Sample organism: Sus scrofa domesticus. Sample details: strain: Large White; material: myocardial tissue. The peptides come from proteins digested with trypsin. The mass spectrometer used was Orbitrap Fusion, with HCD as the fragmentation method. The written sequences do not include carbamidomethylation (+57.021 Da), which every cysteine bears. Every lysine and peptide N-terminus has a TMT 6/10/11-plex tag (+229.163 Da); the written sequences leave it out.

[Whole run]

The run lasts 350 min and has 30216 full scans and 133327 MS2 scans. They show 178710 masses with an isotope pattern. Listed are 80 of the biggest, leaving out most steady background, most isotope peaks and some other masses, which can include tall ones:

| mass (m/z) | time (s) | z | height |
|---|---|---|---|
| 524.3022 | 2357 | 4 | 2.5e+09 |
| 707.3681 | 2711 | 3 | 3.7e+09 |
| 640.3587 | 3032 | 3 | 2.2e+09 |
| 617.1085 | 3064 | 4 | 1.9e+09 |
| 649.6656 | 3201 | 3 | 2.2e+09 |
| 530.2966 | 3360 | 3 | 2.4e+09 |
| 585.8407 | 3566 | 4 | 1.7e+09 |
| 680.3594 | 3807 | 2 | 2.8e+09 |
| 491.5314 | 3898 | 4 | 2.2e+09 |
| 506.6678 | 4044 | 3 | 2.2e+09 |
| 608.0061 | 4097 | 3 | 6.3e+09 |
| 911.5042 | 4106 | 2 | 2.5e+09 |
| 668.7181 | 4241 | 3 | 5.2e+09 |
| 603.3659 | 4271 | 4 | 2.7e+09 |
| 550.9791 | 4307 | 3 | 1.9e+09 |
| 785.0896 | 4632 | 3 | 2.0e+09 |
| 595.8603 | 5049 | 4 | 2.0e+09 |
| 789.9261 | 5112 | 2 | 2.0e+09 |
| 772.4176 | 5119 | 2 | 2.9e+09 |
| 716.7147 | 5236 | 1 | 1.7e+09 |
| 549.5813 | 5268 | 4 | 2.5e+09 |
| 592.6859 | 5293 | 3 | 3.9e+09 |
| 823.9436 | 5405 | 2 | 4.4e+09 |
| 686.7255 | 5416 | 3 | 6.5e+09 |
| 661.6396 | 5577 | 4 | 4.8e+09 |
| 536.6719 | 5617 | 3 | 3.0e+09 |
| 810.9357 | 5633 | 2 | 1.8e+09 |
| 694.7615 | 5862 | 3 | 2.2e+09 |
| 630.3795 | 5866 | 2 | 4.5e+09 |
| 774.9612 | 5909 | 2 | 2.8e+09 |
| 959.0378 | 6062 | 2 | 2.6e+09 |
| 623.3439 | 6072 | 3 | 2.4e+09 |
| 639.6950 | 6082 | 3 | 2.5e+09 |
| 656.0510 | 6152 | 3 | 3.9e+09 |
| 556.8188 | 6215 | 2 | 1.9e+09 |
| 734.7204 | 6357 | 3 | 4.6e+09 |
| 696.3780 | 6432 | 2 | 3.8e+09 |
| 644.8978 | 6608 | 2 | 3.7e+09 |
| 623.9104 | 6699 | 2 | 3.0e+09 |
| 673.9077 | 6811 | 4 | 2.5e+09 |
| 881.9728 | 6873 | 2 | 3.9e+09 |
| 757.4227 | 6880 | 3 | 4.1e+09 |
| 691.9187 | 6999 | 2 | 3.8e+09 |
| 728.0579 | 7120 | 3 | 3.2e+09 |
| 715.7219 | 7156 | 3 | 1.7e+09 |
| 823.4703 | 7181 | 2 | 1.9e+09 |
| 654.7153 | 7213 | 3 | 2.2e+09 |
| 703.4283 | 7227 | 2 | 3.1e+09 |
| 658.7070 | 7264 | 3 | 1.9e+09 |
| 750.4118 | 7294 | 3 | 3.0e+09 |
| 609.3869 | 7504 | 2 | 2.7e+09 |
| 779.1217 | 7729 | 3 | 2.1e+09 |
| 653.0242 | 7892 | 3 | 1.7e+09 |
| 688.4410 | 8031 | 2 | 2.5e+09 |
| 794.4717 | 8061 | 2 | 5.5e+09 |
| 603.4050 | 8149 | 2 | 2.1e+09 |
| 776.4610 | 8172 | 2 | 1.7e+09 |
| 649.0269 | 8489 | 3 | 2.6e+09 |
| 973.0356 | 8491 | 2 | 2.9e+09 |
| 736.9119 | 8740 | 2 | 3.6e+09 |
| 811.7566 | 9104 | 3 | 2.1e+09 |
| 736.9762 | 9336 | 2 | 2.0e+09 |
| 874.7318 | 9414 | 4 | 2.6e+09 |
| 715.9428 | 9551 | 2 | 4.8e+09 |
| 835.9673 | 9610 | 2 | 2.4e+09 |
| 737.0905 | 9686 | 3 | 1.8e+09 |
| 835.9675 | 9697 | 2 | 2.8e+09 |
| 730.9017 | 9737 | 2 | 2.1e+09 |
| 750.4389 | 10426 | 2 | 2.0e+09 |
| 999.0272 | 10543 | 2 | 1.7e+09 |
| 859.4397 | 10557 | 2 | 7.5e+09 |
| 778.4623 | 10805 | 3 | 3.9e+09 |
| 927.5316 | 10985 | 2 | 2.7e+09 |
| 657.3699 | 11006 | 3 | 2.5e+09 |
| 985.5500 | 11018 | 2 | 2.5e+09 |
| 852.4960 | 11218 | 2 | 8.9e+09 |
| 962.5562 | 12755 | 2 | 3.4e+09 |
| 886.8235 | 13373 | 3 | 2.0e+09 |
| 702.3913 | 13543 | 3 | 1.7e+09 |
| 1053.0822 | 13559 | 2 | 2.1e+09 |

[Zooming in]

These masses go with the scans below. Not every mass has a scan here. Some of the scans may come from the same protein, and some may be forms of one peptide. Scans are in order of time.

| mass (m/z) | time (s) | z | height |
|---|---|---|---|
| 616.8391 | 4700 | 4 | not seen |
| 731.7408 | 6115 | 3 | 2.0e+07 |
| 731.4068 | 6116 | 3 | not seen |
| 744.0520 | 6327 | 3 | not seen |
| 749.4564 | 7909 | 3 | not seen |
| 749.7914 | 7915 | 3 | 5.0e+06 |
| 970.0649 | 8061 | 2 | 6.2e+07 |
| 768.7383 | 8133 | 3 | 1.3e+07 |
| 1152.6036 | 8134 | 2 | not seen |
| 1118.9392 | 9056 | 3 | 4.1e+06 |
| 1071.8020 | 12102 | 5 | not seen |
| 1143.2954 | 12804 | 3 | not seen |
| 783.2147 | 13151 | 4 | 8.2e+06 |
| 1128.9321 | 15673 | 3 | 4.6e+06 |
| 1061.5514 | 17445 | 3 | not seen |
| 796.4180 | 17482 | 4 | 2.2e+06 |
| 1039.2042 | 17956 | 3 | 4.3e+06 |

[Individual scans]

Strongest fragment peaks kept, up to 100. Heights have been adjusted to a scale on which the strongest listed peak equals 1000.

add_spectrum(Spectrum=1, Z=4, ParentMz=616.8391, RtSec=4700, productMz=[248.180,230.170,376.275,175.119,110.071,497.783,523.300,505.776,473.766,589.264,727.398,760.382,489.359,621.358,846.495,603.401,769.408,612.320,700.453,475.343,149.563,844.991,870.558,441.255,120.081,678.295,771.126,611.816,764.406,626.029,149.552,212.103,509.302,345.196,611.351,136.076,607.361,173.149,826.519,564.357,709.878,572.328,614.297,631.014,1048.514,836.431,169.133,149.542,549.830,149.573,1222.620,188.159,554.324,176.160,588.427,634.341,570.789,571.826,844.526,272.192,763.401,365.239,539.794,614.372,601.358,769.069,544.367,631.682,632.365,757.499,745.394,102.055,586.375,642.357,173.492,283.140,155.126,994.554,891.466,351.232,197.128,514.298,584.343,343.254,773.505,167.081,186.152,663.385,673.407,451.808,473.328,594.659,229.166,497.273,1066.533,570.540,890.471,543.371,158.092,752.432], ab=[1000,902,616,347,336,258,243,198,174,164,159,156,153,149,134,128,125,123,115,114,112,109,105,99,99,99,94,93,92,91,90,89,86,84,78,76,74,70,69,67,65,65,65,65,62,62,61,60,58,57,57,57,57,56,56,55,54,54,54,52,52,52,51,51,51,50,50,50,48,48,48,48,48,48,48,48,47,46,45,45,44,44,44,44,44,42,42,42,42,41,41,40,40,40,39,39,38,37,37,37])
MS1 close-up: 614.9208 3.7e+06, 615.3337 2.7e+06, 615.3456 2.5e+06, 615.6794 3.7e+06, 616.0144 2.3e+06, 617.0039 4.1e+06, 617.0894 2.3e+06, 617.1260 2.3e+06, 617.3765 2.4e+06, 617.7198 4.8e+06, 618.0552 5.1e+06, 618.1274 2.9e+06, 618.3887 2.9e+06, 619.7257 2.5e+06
Labelled peaks:
175.12  y1 +R
441.26  y5++
505.78  y6++ +E
1222.62  y8 +PD
611.82  y8++
709.88  y10++ +PV
345.20  b1 +D
589.26  b3 +ED
473.77  b4++ +K
523.30  b5++ +V
571.83  b6++ +P
621.36  b7++ +V
727.40  b9++ +PD
158.09  y1-NH3
514.30  b5-H2O++
102.06  imm(E)
120.08  imm(F)
230.17  cleaved tag
572.33  b6++ M+1
612.32  y8++ M+1
Best hit: DEDKVPVPDEFSKDR selected as M+1 - very high, 99%
Source protein: Reticulon (RTN4, A0A8D1UIZ3)

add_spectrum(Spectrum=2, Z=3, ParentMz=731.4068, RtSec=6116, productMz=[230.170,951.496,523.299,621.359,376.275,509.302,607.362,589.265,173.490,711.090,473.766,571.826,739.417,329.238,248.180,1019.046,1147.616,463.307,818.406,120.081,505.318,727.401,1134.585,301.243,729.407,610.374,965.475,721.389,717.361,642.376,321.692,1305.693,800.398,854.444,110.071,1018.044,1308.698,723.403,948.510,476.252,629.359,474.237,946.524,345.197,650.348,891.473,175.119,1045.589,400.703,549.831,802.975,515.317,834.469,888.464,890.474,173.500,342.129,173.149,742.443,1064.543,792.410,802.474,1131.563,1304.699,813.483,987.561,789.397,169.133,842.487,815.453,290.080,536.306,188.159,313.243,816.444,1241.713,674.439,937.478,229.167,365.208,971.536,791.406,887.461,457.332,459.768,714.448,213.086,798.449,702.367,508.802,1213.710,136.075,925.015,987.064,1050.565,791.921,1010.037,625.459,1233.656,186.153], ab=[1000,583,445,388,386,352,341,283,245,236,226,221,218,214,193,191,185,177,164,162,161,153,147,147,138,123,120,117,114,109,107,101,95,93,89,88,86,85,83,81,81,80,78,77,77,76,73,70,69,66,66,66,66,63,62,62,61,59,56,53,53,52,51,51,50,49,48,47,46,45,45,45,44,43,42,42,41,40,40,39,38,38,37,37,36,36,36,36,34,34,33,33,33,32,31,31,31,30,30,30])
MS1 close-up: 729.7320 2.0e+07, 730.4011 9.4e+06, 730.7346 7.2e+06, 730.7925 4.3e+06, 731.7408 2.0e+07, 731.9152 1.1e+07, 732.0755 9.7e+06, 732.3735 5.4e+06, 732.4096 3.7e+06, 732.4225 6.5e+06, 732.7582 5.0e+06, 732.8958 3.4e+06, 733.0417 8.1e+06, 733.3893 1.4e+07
Labelled peaks:
376.28  y1 +K
463.31  y2 +S
610.37  y3 +F
739.42  y4 +E
854.44  y5 +D
951.50  y6 +P
476.25  y6++
1050.57  y7 +V
1147.62  y8 +P
802.47  y10++ +KV
345.20  b1 +D
474.24  b2 +E
589.27  b3 +D
946.52  b4 +K
473.77  b4++
1045.59  b5 +V
523.30  b5++
571.83  b6++ +P
1241.71  b7 +V
621.36  b7++
727.40  b9++ +PD
791.92  b10++ +E
1213.71  a7
342.13  internal-PDE
120.08  imm(F)
230.17  cleaved tag
802.98  y10++ M+1
Best hit: DEDKVPVPDEFSK - very high, 99%
Source protein: Reticulon (RTN4, A0A8D1UIZ3)
Probable second peptide in the scan: EGETATFVCELSHEK, 3+, precursor 732.37. Ions: y2 505.32, y3 642.38, b5 717.36, y4 729.41, b6 818.41, y5 842.49, b7 965.48, y6 971.54, b8 1064.54, y7 1131.56

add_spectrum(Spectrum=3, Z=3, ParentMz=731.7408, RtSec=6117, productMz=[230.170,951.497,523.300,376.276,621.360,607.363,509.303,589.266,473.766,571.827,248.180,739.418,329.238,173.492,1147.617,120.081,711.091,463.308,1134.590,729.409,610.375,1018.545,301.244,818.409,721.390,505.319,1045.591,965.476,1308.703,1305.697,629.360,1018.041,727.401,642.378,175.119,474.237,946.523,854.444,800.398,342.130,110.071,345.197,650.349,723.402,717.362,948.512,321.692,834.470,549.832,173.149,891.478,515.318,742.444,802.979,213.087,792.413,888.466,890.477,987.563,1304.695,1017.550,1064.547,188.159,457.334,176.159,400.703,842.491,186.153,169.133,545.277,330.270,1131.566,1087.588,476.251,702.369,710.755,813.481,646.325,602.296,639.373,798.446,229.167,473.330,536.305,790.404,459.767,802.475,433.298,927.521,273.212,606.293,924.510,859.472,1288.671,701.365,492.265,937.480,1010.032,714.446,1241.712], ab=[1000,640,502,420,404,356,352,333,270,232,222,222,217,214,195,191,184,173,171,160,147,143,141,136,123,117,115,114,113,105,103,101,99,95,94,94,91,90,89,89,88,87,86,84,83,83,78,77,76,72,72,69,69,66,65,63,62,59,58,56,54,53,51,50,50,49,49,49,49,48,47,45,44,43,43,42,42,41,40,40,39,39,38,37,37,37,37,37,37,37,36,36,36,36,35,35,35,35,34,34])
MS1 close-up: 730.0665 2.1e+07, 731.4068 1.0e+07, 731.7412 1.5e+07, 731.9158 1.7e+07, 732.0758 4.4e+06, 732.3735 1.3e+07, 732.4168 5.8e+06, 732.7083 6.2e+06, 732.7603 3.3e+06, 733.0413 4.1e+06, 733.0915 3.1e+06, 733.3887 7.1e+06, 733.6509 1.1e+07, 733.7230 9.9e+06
Labelled peaks:
376.28  y1 +K
463.31  y2 +S
610.38  y3 +F
739.42  y4 +E
854.44  y5 +D
951.50  y6 +P
476.25  y6++
1147.62  y8 +PV
802.48  y10++ +KV
924.51  y12++ +ED
345.20  b1 +D
474.24  b2 +E
589.27  b3 +D
946.52  b4 +K
473.77  b4++
1045.59  b5 +V
523.30  b5++
571.83  b6++ +P
1241.71  b7 +V
621.36  b7++
727.40  b9++ +PD
342.13  internal-PDE
120.08  imm(F)
230.17  cleaved tag
802.98  y10++ M+1
Best hit: DEDKVPVPDEFSK selected as M+1 - very high, 99%
Source protein: Reticulon (RTN4, A0A8D1UIZ3)

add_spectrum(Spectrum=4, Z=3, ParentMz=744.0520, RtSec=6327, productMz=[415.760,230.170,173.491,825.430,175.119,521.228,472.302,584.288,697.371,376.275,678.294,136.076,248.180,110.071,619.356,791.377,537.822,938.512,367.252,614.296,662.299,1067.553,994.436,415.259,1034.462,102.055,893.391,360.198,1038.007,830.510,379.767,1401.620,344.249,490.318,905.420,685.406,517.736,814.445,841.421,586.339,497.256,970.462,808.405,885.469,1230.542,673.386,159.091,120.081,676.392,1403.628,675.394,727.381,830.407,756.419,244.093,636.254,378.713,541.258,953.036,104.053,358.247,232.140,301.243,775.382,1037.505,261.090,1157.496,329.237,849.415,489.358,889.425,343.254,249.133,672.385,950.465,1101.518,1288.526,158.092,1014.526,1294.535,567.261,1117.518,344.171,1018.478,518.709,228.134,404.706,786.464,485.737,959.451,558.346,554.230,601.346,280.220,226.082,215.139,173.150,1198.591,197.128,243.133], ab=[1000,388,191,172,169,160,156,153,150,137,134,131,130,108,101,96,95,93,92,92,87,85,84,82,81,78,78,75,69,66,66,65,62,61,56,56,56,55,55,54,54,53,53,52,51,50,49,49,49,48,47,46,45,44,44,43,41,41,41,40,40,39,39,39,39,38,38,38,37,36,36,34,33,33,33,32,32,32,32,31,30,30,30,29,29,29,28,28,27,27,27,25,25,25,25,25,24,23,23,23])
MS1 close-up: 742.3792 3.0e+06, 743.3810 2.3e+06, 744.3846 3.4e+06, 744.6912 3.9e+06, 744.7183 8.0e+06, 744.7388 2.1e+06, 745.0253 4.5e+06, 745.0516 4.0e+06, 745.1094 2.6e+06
Labelled peaks:
376.28  y1 +K
490.32  y2 +N
619.36  y3 +E
756.42  y4 +H
378.71  y4++
885.47  y5 +E
586.34  b3 +ENL
685.41  b4 +V
814.45  b5 +E
1014.53  b7 +AE
601.35  y3-H2O
558.35  a3
102.06  imm(E)
104.05  imm(M)
110.07  imm(H)
230.17  cleaved tag
Best hit: ENLVEAESMIEHENK - high, 90%
Source protein: Reticulon (RTN4, A0A8D1UIZ3)
Probable second peptide in the scan: M(+15.99)EGDLNEMEIQLSHANR, 3+, precursor 744.69. Ions: y1 175.12, y3 360.20, y4 497.26, y5 584.29, b4 678.29, y6 697.37, b5 791.38, y7 825.43, b6 905.42, y8 938.51, b7 1034.46, y9 1067.55, y10 1198.59

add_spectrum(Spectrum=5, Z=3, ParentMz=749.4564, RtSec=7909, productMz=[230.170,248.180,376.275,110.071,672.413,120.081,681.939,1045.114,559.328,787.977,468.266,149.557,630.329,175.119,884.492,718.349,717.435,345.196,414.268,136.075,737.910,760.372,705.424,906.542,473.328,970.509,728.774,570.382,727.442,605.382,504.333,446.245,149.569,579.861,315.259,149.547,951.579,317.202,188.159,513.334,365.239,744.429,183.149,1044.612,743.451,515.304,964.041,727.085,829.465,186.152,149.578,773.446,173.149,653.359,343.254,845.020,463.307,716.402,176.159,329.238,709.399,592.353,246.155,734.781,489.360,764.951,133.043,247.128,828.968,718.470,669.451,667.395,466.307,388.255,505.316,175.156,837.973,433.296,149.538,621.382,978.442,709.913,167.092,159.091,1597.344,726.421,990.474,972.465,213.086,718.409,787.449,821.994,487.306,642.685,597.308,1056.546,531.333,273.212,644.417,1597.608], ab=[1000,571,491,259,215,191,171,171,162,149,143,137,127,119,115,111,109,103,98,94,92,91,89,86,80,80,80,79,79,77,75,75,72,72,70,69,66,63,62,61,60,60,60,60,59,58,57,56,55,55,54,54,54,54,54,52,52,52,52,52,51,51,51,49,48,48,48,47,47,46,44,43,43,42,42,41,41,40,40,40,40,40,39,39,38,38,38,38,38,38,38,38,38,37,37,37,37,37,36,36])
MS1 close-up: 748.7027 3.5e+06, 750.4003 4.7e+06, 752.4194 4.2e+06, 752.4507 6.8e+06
Labelled peaks:
376.28  y1 +K
504.33  y2 +Q
605.38  y3 +T
718.47  y4 +L
906.54  y6 +ST
681.94  y8++ +KV
787.98  y10++ +PD
951.58  y13++ +TLL
345.20  b1 +D
446.25  b2 +T
559.33  b3 +L
672.41  b4 +L
884.49  b6 +PD
621.38  b7++ +K
764.95  b10++ +VST
487.31  y2-NH3
705.42  b9-H2O++
317.20  a1
531.33  a3
644.42  a4
743.45  prec-H2O+++
230.17  cleaved tag
Best hit: DTLLPDKVSTLTQK - very high, 99%
Source protein: Reticulon (RTN4, A0A8D1UIZ3)

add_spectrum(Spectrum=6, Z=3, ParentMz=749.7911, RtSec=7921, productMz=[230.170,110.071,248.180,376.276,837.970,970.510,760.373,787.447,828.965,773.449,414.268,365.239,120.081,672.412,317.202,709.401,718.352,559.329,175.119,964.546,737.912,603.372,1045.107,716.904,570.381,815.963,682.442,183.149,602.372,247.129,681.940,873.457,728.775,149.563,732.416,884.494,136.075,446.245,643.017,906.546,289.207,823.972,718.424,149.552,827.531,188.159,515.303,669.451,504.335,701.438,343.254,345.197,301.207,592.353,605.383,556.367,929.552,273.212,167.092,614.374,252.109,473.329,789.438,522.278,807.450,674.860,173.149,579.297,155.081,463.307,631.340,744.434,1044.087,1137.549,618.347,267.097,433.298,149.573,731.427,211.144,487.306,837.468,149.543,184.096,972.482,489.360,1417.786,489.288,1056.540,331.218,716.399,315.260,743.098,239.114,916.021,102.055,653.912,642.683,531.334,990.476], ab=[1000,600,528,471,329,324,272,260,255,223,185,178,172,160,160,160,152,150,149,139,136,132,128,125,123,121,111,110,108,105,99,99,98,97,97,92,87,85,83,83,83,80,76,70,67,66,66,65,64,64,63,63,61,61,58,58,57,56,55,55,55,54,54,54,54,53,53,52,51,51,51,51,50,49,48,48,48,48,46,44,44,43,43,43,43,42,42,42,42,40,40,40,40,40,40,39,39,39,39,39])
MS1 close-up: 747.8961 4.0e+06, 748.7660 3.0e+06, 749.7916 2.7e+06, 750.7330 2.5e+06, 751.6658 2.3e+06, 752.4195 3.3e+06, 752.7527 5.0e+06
Labelled peaks:
376.28  y1 +K
504.34  y2 +Q
605.38  y3 +T
906.55  y6 +STL
681.94  y8++ +KV
345.20  b1 +D
446.25  b2 +T
559.33  b3 +L
672.41  b4 +L
884.49  b6 +PD
487.31  y2-NH3
701.44  y4-NH3
317.20  a1
531.33  a3
230.17  cleaved tag
682.44  y8++ M+1
Best hit: DTLLPDKVSTLTQK selected as M+1 - high, 90%
Source protein: Reticulon (RTN4, A0A8D1UIZ3)

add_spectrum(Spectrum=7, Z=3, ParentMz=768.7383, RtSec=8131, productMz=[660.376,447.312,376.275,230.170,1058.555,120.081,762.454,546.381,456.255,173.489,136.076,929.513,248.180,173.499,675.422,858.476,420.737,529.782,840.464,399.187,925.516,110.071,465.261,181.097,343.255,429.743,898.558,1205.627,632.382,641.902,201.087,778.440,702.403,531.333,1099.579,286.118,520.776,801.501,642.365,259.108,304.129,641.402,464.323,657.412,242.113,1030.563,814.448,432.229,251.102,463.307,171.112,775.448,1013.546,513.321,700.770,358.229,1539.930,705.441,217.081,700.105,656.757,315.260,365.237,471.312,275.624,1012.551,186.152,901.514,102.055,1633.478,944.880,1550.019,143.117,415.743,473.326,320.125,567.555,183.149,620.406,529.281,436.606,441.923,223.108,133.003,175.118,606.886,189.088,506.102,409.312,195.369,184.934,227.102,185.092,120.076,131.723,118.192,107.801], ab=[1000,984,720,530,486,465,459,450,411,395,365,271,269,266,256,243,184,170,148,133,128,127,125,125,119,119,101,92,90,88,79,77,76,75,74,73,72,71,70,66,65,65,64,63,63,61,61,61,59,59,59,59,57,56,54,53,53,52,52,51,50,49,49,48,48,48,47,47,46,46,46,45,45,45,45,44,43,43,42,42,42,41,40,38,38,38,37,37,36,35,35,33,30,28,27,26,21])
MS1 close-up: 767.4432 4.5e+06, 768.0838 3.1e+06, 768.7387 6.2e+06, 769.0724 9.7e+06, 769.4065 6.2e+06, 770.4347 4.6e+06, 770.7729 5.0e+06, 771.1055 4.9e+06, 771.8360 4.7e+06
Labelled peaks:
376.28  y1 +K
447.31  y2 +A
546.38  y3 +V
675.42  y4 +E
762.45  y5 +S
925.52  y6 +Y
1012.55  y7 +S
1099.58  y8 +S
343.26  b1 +L
531.33  b3 +ST
660.38  b4 +E
858.48  b6 +PT
929.51  b7 +A
1058.56  b8 +E
1205.63  b9 +F
657.41  y4-H2O
513.32  b3-H2O
642.37  b4-H2O
840.46  b6-H2O
315.26  a1
632.38  a4
901.51  a7
1030.56  a8
143.12  internal-VA-CO
171.11  internal-VA
189.09  internal-ST
201.09  internal-AE
217.08  internal-SE
223.11  internal-SY-CO
227.10  internal-EP
251.10  internal-SY
399.19  internal-EPTA
102.06  imm(E)
120.08  imm(F)
136.08  imm(Y)
230.17  cleaved tag
1013.55  y7 M+1
Best hit: LSTEPTAEFSSYSEVAK - very high, 99%
Source protein: Reticulon (RTN4, A0A8D1UIZ3)

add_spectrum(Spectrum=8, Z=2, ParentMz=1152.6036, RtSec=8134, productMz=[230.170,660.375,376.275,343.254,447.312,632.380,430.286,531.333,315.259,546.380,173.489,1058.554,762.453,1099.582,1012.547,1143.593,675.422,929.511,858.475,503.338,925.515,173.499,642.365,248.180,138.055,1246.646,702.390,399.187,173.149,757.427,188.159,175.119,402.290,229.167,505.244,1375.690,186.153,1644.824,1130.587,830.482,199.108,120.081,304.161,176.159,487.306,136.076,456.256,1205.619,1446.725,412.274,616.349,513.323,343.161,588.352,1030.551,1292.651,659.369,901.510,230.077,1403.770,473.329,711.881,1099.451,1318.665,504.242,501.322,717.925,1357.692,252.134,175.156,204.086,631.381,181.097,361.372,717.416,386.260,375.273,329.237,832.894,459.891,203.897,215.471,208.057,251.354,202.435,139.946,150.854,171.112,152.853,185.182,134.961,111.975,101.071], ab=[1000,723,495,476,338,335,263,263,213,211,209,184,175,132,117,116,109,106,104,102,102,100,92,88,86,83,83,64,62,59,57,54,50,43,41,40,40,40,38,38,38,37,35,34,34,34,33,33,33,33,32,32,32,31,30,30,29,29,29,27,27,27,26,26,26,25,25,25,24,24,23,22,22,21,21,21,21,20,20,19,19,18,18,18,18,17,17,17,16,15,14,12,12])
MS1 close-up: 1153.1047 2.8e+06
Same neutral mass as scan 7, at another charge and at about the same time. The peaks in common include that scan's y1, y2, y3, y4, y5, y6, y7 and y8.
Labelled peaks:
376.28  y1 +K
447.31  y2 +A
546.38  y3 +V
675.42  y4 +E
762.45  y5 +S
925.52  y6 +Y
1012.55  y7 +S
1099.58  y8 +S
1246.65  y9 +F
1375.69  y10 +E
1446.73  y11 +A
1644.82  y13 +PT
343.25  b1 +L
430.29  b2 +S
531.33  b3 +T
660.38  b4 +E
757.43  b5 +P
858.48  b6 +T
929.51  b7 +A
1058.55  b8 +E
1205.62  b9 +F
1292.65  b10 +S
1357.69  y10-H2O
412.27  b2-H2O
513.32  b3-H2O
642.37  b4-H2O
315.26  a1
402.29  a2
503.34  a3
632.38  a4
830.48  a6
1143.59  prec-H2O++
171.11  internal-VA
181.10  internal-PT-H2O
199.11  internal-PT
399.19  internal-EPTA
120.08  imm(F)
136.08  imm(Y)
230.17  cleaved tag
Best hit: LSTEPTAEFSSYSEVAK - very high, 99%
Source protein: Reticulon (RTN4, A0A8D1UIZ3)

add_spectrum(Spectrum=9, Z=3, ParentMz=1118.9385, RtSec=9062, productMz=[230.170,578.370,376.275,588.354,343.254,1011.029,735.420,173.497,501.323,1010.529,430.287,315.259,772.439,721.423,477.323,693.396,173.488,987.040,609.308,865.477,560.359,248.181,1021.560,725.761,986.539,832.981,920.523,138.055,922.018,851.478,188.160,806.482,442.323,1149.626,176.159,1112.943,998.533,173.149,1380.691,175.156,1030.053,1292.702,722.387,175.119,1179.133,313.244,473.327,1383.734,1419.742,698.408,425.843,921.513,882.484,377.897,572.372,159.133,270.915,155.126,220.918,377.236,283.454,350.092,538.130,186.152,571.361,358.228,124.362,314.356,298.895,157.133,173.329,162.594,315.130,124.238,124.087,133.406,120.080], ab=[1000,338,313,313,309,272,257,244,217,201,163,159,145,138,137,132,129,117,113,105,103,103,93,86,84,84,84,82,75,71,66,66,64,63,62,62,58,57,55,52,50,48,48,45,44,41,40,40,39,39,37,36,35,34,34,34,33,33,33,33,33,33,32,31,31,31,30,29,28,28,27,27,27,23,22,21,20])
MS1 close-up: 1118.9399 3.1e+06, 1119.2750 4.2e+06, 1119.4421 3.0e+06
Labelled peaks:
376.28  y1 +K
477.32  y2 +T
578.37  y3 +T
693.40  y4 +D
806.48  y5 +L
920.52  y6 +N
1149.63  y8 +QT
1383.73  y10 +SF
1179.13  y17++
343.25  b1 +L
430.29  b2 +S
501.32  b3 +A
588.35  b4 +S
772.44  b6 +PS
998.53  b8 +PE
735.42  b11++ +GGK
865.48  b13++ +PY
922.02  b14++ +L
986.54  b15++ +E
1030.05  b16++ +S
560.36  y3-H2O
851.48  b7-H2O
315.26  a1
473.33  a3
1112.94  prec-H2O+++
120.08  imm(F)
230.17  cleaved tag
987.04  b15++ M+1
Best hit: LSASPSPEGGKPYLESFQTNLDTTK - very high, 99%
Source protein: Reticulon (RTN4, A0A8D1UIZ3)

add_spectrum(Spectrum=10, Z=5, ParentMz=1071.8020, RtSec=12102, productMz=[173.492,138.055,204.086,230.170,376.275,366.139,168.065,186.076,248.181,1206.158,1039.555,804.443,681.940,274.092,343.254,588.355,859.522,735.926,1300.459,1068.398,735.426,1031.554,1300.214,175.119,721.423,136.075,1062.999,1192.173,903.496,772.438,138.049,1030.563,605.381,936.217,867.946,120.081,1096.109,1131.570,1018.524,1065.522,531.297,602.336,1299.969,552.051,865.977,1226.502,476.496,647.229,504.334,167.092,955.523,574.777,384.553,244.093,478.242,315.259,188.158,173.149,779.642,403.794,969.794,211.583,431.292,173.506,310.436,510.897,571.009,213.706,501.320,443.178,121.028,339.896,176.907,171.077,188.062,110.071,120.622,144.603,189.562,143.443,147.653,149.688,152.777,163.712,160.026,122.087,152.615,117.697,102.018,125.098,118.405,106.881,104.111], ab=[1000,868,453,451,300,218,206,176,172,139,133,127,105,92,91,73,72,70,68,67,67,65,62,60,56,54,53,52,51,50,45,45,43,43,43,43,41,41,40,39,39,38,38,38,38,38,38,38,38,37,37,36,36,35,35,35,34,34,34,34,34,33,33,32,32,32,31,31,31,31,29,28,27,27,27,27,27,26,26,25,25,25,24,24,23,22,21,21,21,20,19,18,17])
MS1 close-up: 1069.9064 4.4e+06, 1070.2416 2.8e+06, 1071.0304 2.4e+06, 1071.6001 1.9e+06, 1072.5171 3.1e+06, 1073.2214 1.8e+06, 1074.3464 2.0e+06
Labelled peaks:
376.28  y1 +K
504.33  y2 +Q
605.38  y3 +T
681.94  y8++
859.52  y17+++
343.25  b1 +L
501.32  b3 +SA
588.36  b4 +S
772.44  b6 +PS
735.43  b11++
315.26  a1
120.08  imm(F)
136.08  imm(Y)
230.17  cleaved tag
735.93  b11++ M+1
Best hit: LSASPSPEGGKPYLESFQTNLDTTKDTLLPDKVSTLTQK selected as M+2 - moderate, 80% / LSASPSPEGGKPYLESFQTN(+0.98)LDTTKDTLLPDKVSTLTQK selected as M+1 - very low, 5%
Source protein: Reticulon (RTN4, A0A8D1UIZ3)

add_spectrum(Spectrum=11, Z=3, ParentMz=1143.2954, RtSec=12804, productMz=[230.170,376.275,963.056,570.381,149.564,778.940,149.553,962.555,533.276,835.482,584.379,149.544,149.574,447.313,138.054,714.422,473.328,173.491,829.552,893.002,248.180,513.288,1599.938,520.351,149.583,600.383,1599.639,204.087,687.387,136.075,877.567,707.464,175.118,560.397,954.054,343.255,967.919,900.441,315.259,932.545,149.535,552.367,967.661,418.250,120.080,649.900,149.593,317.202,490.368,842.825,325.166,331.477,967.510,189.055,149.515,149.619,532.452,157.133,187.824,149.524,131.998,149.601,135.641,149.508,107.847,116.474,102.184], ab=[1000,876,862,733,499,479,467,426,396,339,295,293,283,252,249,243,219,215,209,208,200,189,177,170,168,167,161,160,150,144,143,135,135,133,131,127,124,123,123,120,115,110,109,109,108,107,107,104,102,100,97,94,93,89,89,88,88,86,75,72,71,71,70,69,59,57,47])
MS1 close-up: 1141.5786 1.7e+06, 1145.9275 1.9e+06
Labelled peaks:
376.28  y1 +K
447.31  y2 +A
560.40  y3 +I
707.46  y4 +F
877.57  y6 +GL
829.55  b3 +EKI
520.35  b5++ +PL
584.38  b6++ +Q
649.90  b7++ +M
714.42  b8++ +E
778.94  b9++ +E
835.48  b10++ +L
893.00  b11++ +N(+0.98)
120.08  imm(F)
136.08  imm(Y)
230.17  cleaved tag
Best hit: EKIPLQMEELN(+0.98)TSVYSNDGLFIAK - low, 55% / EKIPLQMEELNTSVYSNDGLFIAK selected as M+1 - very low, 30% / anything else - very low, 15%
Source protein: Reticulon (RTN4, A0A8D1UIZ3)

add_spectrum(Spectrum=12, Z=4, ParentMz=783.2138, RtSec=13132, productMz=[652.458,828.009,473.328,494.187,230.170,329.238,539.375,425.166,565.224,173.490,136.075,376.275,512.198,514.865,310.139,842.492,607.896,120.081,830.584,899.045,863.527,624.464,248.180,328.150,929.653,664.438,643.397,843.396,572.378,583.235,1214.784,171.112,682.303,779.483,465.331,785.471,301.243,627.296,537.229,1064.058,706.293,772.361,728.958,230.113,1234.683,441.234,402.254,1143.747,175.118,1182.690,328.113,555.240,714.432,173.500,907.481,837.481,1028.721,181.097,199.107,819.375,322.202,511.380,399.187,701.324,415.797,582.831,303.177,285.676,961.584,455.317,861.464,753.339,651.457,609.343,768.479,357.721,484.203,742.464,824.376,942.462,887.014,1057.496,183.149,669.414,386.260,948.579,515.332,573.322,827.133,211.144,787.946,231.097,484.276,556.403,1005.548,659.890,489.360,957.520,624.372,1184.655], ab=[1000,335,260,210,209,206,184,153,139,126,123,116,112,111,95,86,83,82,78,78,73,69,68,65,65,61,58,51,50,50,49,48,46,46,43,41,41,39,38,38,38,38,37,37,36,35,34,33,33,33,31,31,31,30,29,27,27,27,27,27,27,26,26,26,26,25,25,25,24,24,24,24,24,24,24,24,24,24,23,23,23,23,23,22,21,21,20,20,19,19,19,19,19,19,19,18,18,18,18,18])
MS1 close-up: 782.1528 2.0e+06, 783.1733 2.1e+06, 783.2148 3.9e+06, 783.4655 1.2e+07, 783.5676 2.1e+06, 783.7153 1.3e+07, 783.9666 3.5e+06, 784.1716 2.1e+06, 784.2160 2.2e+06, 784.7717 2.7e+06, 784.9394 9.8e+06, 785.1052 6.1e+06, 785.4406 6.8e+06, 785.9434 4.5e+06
Labelled peaks:
376.28  y1 +K
473.33  y2 +P
830.58  y3 +K
415.80  y3++
929.65  y4 +V
465.33  y4++
1028.72  y5 +V
514.87  y5++
1143.75  y6 +D
572.38  y6++
1214.78  y7 +A
607.90  y7++
664.44  y8++ +I
728.96  y9++ +E
779.48  y10++ +T
828.01  y11++ +P
863.53  y12++ +A
899.05  y13++ +A
948.58  y14++ +V
329.24  b1 +V
539.38  b3 +PL
652.46  b4 +L
961.58  b7 +PPD
1234.68  b10 +DSA
455.32  y2-H2O
301.24  a1
511.38  a3
624.46  a4
171.11  internal-AV
181.10  internal-PT-H2O
183.15  internal-PL-CO
199.11  internal-PT
211.14  internal-PL
231.10  internal-TE
310.14  internal-PPD
328.11  internal-PDD
328.15  internal-PTE
399.19  internal-APTE
425.17  internal-PPDD
441.23  internal-PTEI
512.20  internal-PPDDS
556.40  internal-VVK
583.24  internal-PPDDSA
627.30  internal-PTEIAD
230.17  cleaved tag
Best hit: VPLLPPDDSAVAAPTEIADVVKPK - very high, 99%
Source protein: Reticulon (RTN4, A0A8D1UIZ3)
Probable second peptide in the scan: TAIQAAGYPDKVVIGMDVAASEFYR, 4+, precursor 783.42. Ions: y1 175.12, b2 402.25, b4 643.40, y5 701.32, b5 714.43, y6 772.36, b6 785.47, b7 842.49, y7 843.40, y8 942.46, b8 1005.55, y9 1057.50

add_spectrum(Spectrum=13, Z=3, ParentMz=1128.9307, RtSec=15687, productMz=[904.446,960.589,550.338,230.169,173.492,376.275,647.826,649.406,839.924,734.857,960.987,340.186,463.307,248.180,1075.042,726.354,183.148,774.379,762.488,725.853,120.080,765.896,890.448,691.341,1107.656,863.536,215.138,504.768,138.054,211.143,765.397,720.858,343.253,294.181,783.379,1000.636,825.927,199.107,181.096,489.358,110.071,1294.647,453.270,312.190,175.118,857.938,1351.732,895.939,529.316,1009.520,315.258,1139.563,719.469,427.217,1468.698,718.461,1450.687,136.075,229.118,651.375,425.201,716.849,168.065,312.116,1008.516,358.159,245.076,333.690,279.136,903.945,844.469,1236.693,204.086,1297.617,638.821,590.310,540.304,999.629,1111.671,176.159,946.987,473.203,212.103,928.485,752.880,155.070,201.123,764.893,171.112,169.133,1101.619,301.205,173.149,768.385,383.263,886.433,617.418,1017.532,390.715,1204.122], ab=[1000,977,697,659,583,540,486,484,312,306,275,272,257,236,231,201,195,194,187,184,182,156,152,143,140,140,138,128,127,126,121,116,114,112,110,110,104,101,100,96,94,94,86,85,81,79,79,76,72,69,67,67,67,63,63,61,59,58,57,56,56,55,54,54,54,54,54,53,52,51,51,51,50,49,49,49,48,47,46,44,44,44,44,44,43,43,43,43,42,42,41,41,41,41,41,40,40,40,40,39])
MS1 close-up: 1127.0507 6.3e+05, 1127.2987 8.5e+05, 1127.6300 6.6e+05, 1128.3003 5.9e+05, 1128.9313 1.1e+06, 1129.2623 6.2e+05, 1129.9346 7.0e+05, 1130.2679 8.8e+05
Labelled peaks:
376.28  y1 +K
463.31  y2 +S
550.34  y3 +S
649.41  y4 +V
762.49  y5 +L
863.54  y6 +T
960.59  y7 +P
1107.66  y8 +F
1236.69  y9 +E
1351.73  y10 +D
343.25  b1 +I
844.47  b5
590.31  b8++ +TFS
1294.65  b9 +D
647.83  b9++
691.34  b10++ +S
1468.70  b11 +S
734.86  b11++
783.38  b12++ +P
839.92  b13++ +I
904.45  b14++ +E
960.99  b15++ +I
1017.53  b16++ +I
1075.04  b17++ +D
1139.56  b18++ +E
928.49  b6-NH3
638.82  b9-H2O++
1450.69  b11-H2O
725.85  b11-H2O++
774.38  b12-H2O++
895.94  b14-NH3++
1008.52  b16-H2O++
315.26  a1
171.11  internal-PT-CO
181.10  internal-PT-H2O
183.15  internal-PI-CO
199.11  internal-PT
201.12  internal-ID-CO
211.14  internal-PI
215.14  internal-TL
229.12  internal-ID
245.08  internal-DE
294.18  internal-PTL-H2O
312.19  internal-PTL
340.19  internal-PIE
358.16  internal-IDE
427.22  internal-SPIE
453.27  internal-PIEI
120.08  imm(F)
230.17  cleaved tag
726.35  b11-H2O++ M+1
Best hit: IRESETFSDSSPIEIIDEFPTLVSSK - very high, 99%
Source protein: Reticulon (RTN4, A0A8D1UIZ3)

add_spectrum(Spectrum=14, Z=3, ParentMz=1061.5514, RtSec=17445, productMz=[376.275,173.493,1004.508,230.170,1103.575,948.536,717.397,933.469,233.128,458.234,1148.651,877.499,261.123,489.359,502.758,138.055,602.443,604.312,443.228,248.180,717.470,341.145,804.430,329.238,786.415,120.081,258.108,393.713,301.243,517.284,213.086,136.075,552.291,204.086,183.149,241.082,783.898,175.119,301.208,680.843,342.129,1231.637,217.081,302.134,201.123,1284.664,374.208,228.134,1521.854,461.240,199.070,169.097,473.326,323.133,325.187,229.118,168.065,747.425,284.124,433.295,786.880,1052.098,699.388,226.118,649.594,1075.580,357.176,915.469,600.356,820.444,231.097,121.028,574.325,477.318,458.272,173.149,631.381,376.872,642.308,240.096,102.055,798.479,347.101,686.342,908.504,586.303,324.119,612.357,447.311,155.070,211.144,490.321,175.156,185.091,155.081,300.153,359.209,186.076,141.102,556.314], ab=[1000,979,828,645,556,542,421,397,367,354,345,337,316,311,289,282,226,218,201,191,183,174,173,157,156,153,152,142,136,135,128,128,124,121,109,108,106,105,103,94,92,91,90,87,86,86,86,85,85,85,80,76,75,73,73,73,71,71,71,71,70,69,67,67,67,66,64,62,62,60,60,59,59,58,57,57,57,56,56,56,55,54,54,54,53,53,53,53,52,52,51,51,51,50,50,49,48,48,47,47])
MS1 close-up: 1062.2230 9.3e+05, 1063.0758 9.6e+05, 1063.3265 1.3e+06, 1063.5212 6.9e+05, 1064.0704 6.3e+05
Labelled peaks:
376.28  y1 +K
489.36  y2 +I
602.44  y3 +L
717.47  y4 +D
877.50  y5 +C
948.54  y6 +A
1148.65  y8 +SI
1521.85  y11 +PYI
301.21  b1 +A
517.28  b3 +SE
604.31  b4 +S
717.40  b5 +I
804.43  b6 +S
933.47  b7 +E
1004.51  b8 +A
1103.58  b9 +V
1231.64  b10 +Q
586.30  b4-H2O
699.39  b5-H2O
786.42  b6-H2O
915.47  b7-H2O
1075.58  a9
141.10  internal-AP-CO
169.10  internal-AP
199.07  internal-SE-H2O
201.12  internal-SI
213.09  internal-ET-H2O
217.08  internal-SE
228.13  internal-VQ
229.12  internal-DL
231.10  internal-ET
233.13  internal-PY-CO
240.10  internal-QE-H2O
258.11  internal-QE
261.12  internal-PY
284.12  internal-TEA-H2O
300.15  internal-EAV
302.13  internal-TEA
347.10  internal-ACD
357.18  internal-VQE
374.21  internal-PYI
461.24  internal-PYIS
574.33  internal-PYISI
102.06  imm(E)
136.08  imm(Y)
230.17  cleaved tag
Best hit: ASESISEAVQETEAPYISIACDLIK - very high, 99%
Source protein: Reticulon (RTN4, A0A8D1UIZ3)

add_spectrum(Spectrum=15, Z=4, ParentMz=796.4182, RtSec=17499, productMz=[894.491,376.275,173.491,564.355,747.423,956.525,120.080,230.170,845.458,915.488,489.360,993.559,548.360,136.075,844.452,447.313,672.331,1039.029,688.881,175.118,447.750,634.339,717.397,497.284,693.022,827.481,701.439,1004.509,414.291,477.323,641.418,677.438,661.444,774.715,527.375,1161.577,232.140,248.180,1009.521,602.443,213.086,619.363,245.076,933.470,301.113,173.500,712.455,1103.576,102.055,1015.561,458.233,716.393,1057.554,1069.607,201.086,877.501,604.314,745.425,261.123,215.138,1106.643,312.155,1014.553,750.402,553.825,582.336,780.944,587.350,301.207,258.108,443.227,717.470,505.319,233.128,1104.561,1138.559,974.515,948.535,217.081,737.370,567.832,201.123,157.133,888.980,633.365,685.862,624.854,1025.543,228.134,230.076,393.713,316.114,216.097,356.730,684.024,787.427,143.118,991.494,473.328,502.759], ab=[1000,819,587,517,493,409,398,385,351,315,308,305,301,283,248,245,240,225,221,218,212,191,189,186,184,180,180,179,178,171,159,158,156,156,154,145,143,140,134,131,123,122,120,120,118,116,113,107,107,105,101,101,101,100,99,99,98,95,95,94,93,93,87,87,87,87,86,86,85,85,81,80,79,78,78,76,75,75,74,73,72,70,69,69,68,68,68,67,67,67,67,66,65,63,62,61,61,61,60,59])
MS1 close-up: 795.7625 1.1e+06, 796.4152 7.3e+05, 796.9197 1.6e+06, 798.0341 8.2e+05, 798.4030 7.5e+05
The same neutral mass as scan 14, in a different charge state. The peaks in common include that scan's b8, b9, y1, y2, y3, y4, y5 and y6.
Labelled peaks:
376.28  y1 +K
489.36  y2 +I
602.44  y3 +L
717.47  y4 +D
877.50  y5 +C
948.54  y6 +A
301.21  b1 +A
604.31  b4 +SES
717.40  b5 +I
933.47  b7 +SE
1004.51  b8 +A
1103.58  b9 +V
102.06  imm(E)
136.08  imm(Y)
230.17  cleaved tag
Best hit: ASESISEAVQETEAPYISIACDLIK - very high, 99%
Source protein: Reticulon (RTN4, A0A8D1UIZ3)

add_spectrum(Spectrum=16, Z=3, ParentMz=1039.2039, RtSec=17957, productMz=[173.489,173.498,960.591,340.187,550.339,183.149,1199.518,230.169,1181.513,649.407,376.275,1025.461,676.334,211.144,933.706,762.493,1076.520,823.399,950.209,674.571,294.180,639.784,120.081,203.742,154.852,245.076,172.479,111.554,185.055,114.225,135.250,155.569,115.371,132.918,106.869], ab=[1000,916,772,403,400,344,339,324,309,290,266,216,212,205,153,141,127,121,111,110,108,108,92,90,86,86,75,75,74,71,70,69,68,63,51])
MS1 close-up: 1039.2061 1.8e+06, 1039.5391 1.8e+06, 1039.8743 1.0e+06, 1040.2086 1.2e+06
Compared with scan 13, this peptide measures about 269.18 Da lighter. Recurring here: scan 13's y1, y3, y4, y5 and y7. Moved by the same mass: that scan's b9 to 1025.46 (b7 here), b11 to 1199.52 (b9 here).
Labelled peaks:
376.28  y1 +K
550.34  y3 +SS
649.41  y4 +V
762.49  y5 +L
960.59  y7 +PT
676.33  b4
823.40  b5 +F
1025.46  b7 +SD
1199.52  b9 +SS
1181.51  b9-H2O
340.19  internal-PIE
120.08  imm(F)
230.17  cleaved tag
Best hit: ESETFSDSSPIEIIDEFPTLVSSK - high, 90%
Source protein: Reticulon (RTN4, A0A8D1UIZ3)

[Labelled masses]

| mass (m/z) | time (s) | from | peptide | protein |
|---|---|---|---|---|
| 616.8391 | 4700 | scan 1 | DEDKVPVPDEFSKDR selected as M+1 | RTN4 |
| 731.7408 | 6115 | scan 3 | DEDKVPVPDEFSK selected as M+1 | RTN4 |
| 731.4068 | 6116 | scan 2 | DEDKVPVPDEFSK | RTN4 |
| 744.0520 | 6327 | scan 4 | ENLVEAESMIEHENK | RTN4 |
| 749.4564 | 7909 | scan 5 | DTLLPDKVSTLTQK | RTN4 |
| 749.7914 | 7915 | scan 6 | DTLLPDKVSTLTQK selected as M+1 | RTN4 |
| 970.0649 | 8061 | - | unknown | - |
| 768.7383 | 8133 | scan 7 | LSTEPTAEFSSYSEVAK | RTN4 |
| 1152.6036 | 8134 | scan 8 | LSTEPTAEFSSYSEVAK | RTN4 |
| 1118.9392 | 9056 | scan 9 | LSASPSPEGGKPYLESFQTNLDTTK | RTN4 |
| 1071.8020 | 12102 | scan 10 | LSASPSPEGGKPYLESFQTNLDTTKDTLLPDKVSTLTQK selected as M+2 (uncertain) | RTN4 |
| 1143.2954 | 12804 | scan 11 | EKIPLQMEELN(+0.98)TSVYSNDGLFIAK (uncertain) | RTN4 |
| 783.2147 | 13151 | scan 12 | VPLLPPDDSAVAAPTEIADVVKPK | RTN4 |
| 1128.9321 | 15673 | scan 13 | IRESETFSDSSPIEIIDEFPTLVSSK | RTN4 |
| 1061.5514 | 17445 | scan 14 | ASESISEAVQETEAPYISIACDLIK | RTN4 |
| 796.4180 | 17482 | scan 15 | ASESISEAVQETEAPYISIACDLIK | RTN4 |
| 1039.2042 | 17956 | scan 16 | ESETFSDSSPIEIIDEFPTLVSSK | RTN4 |

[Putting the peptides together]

- Scans 1, 2, 3, 4, 5, 6, 7, 8, 9, 10, 11, 12, 13, 14, 15 and 16: 12 peptides of Reticulon (RTN4, A0A8D1UIZ3). These scans cover residues 687-711, 715-731, 777-791, 794-856, 860-885, 935-949 and 955-978 of its 1199 residues.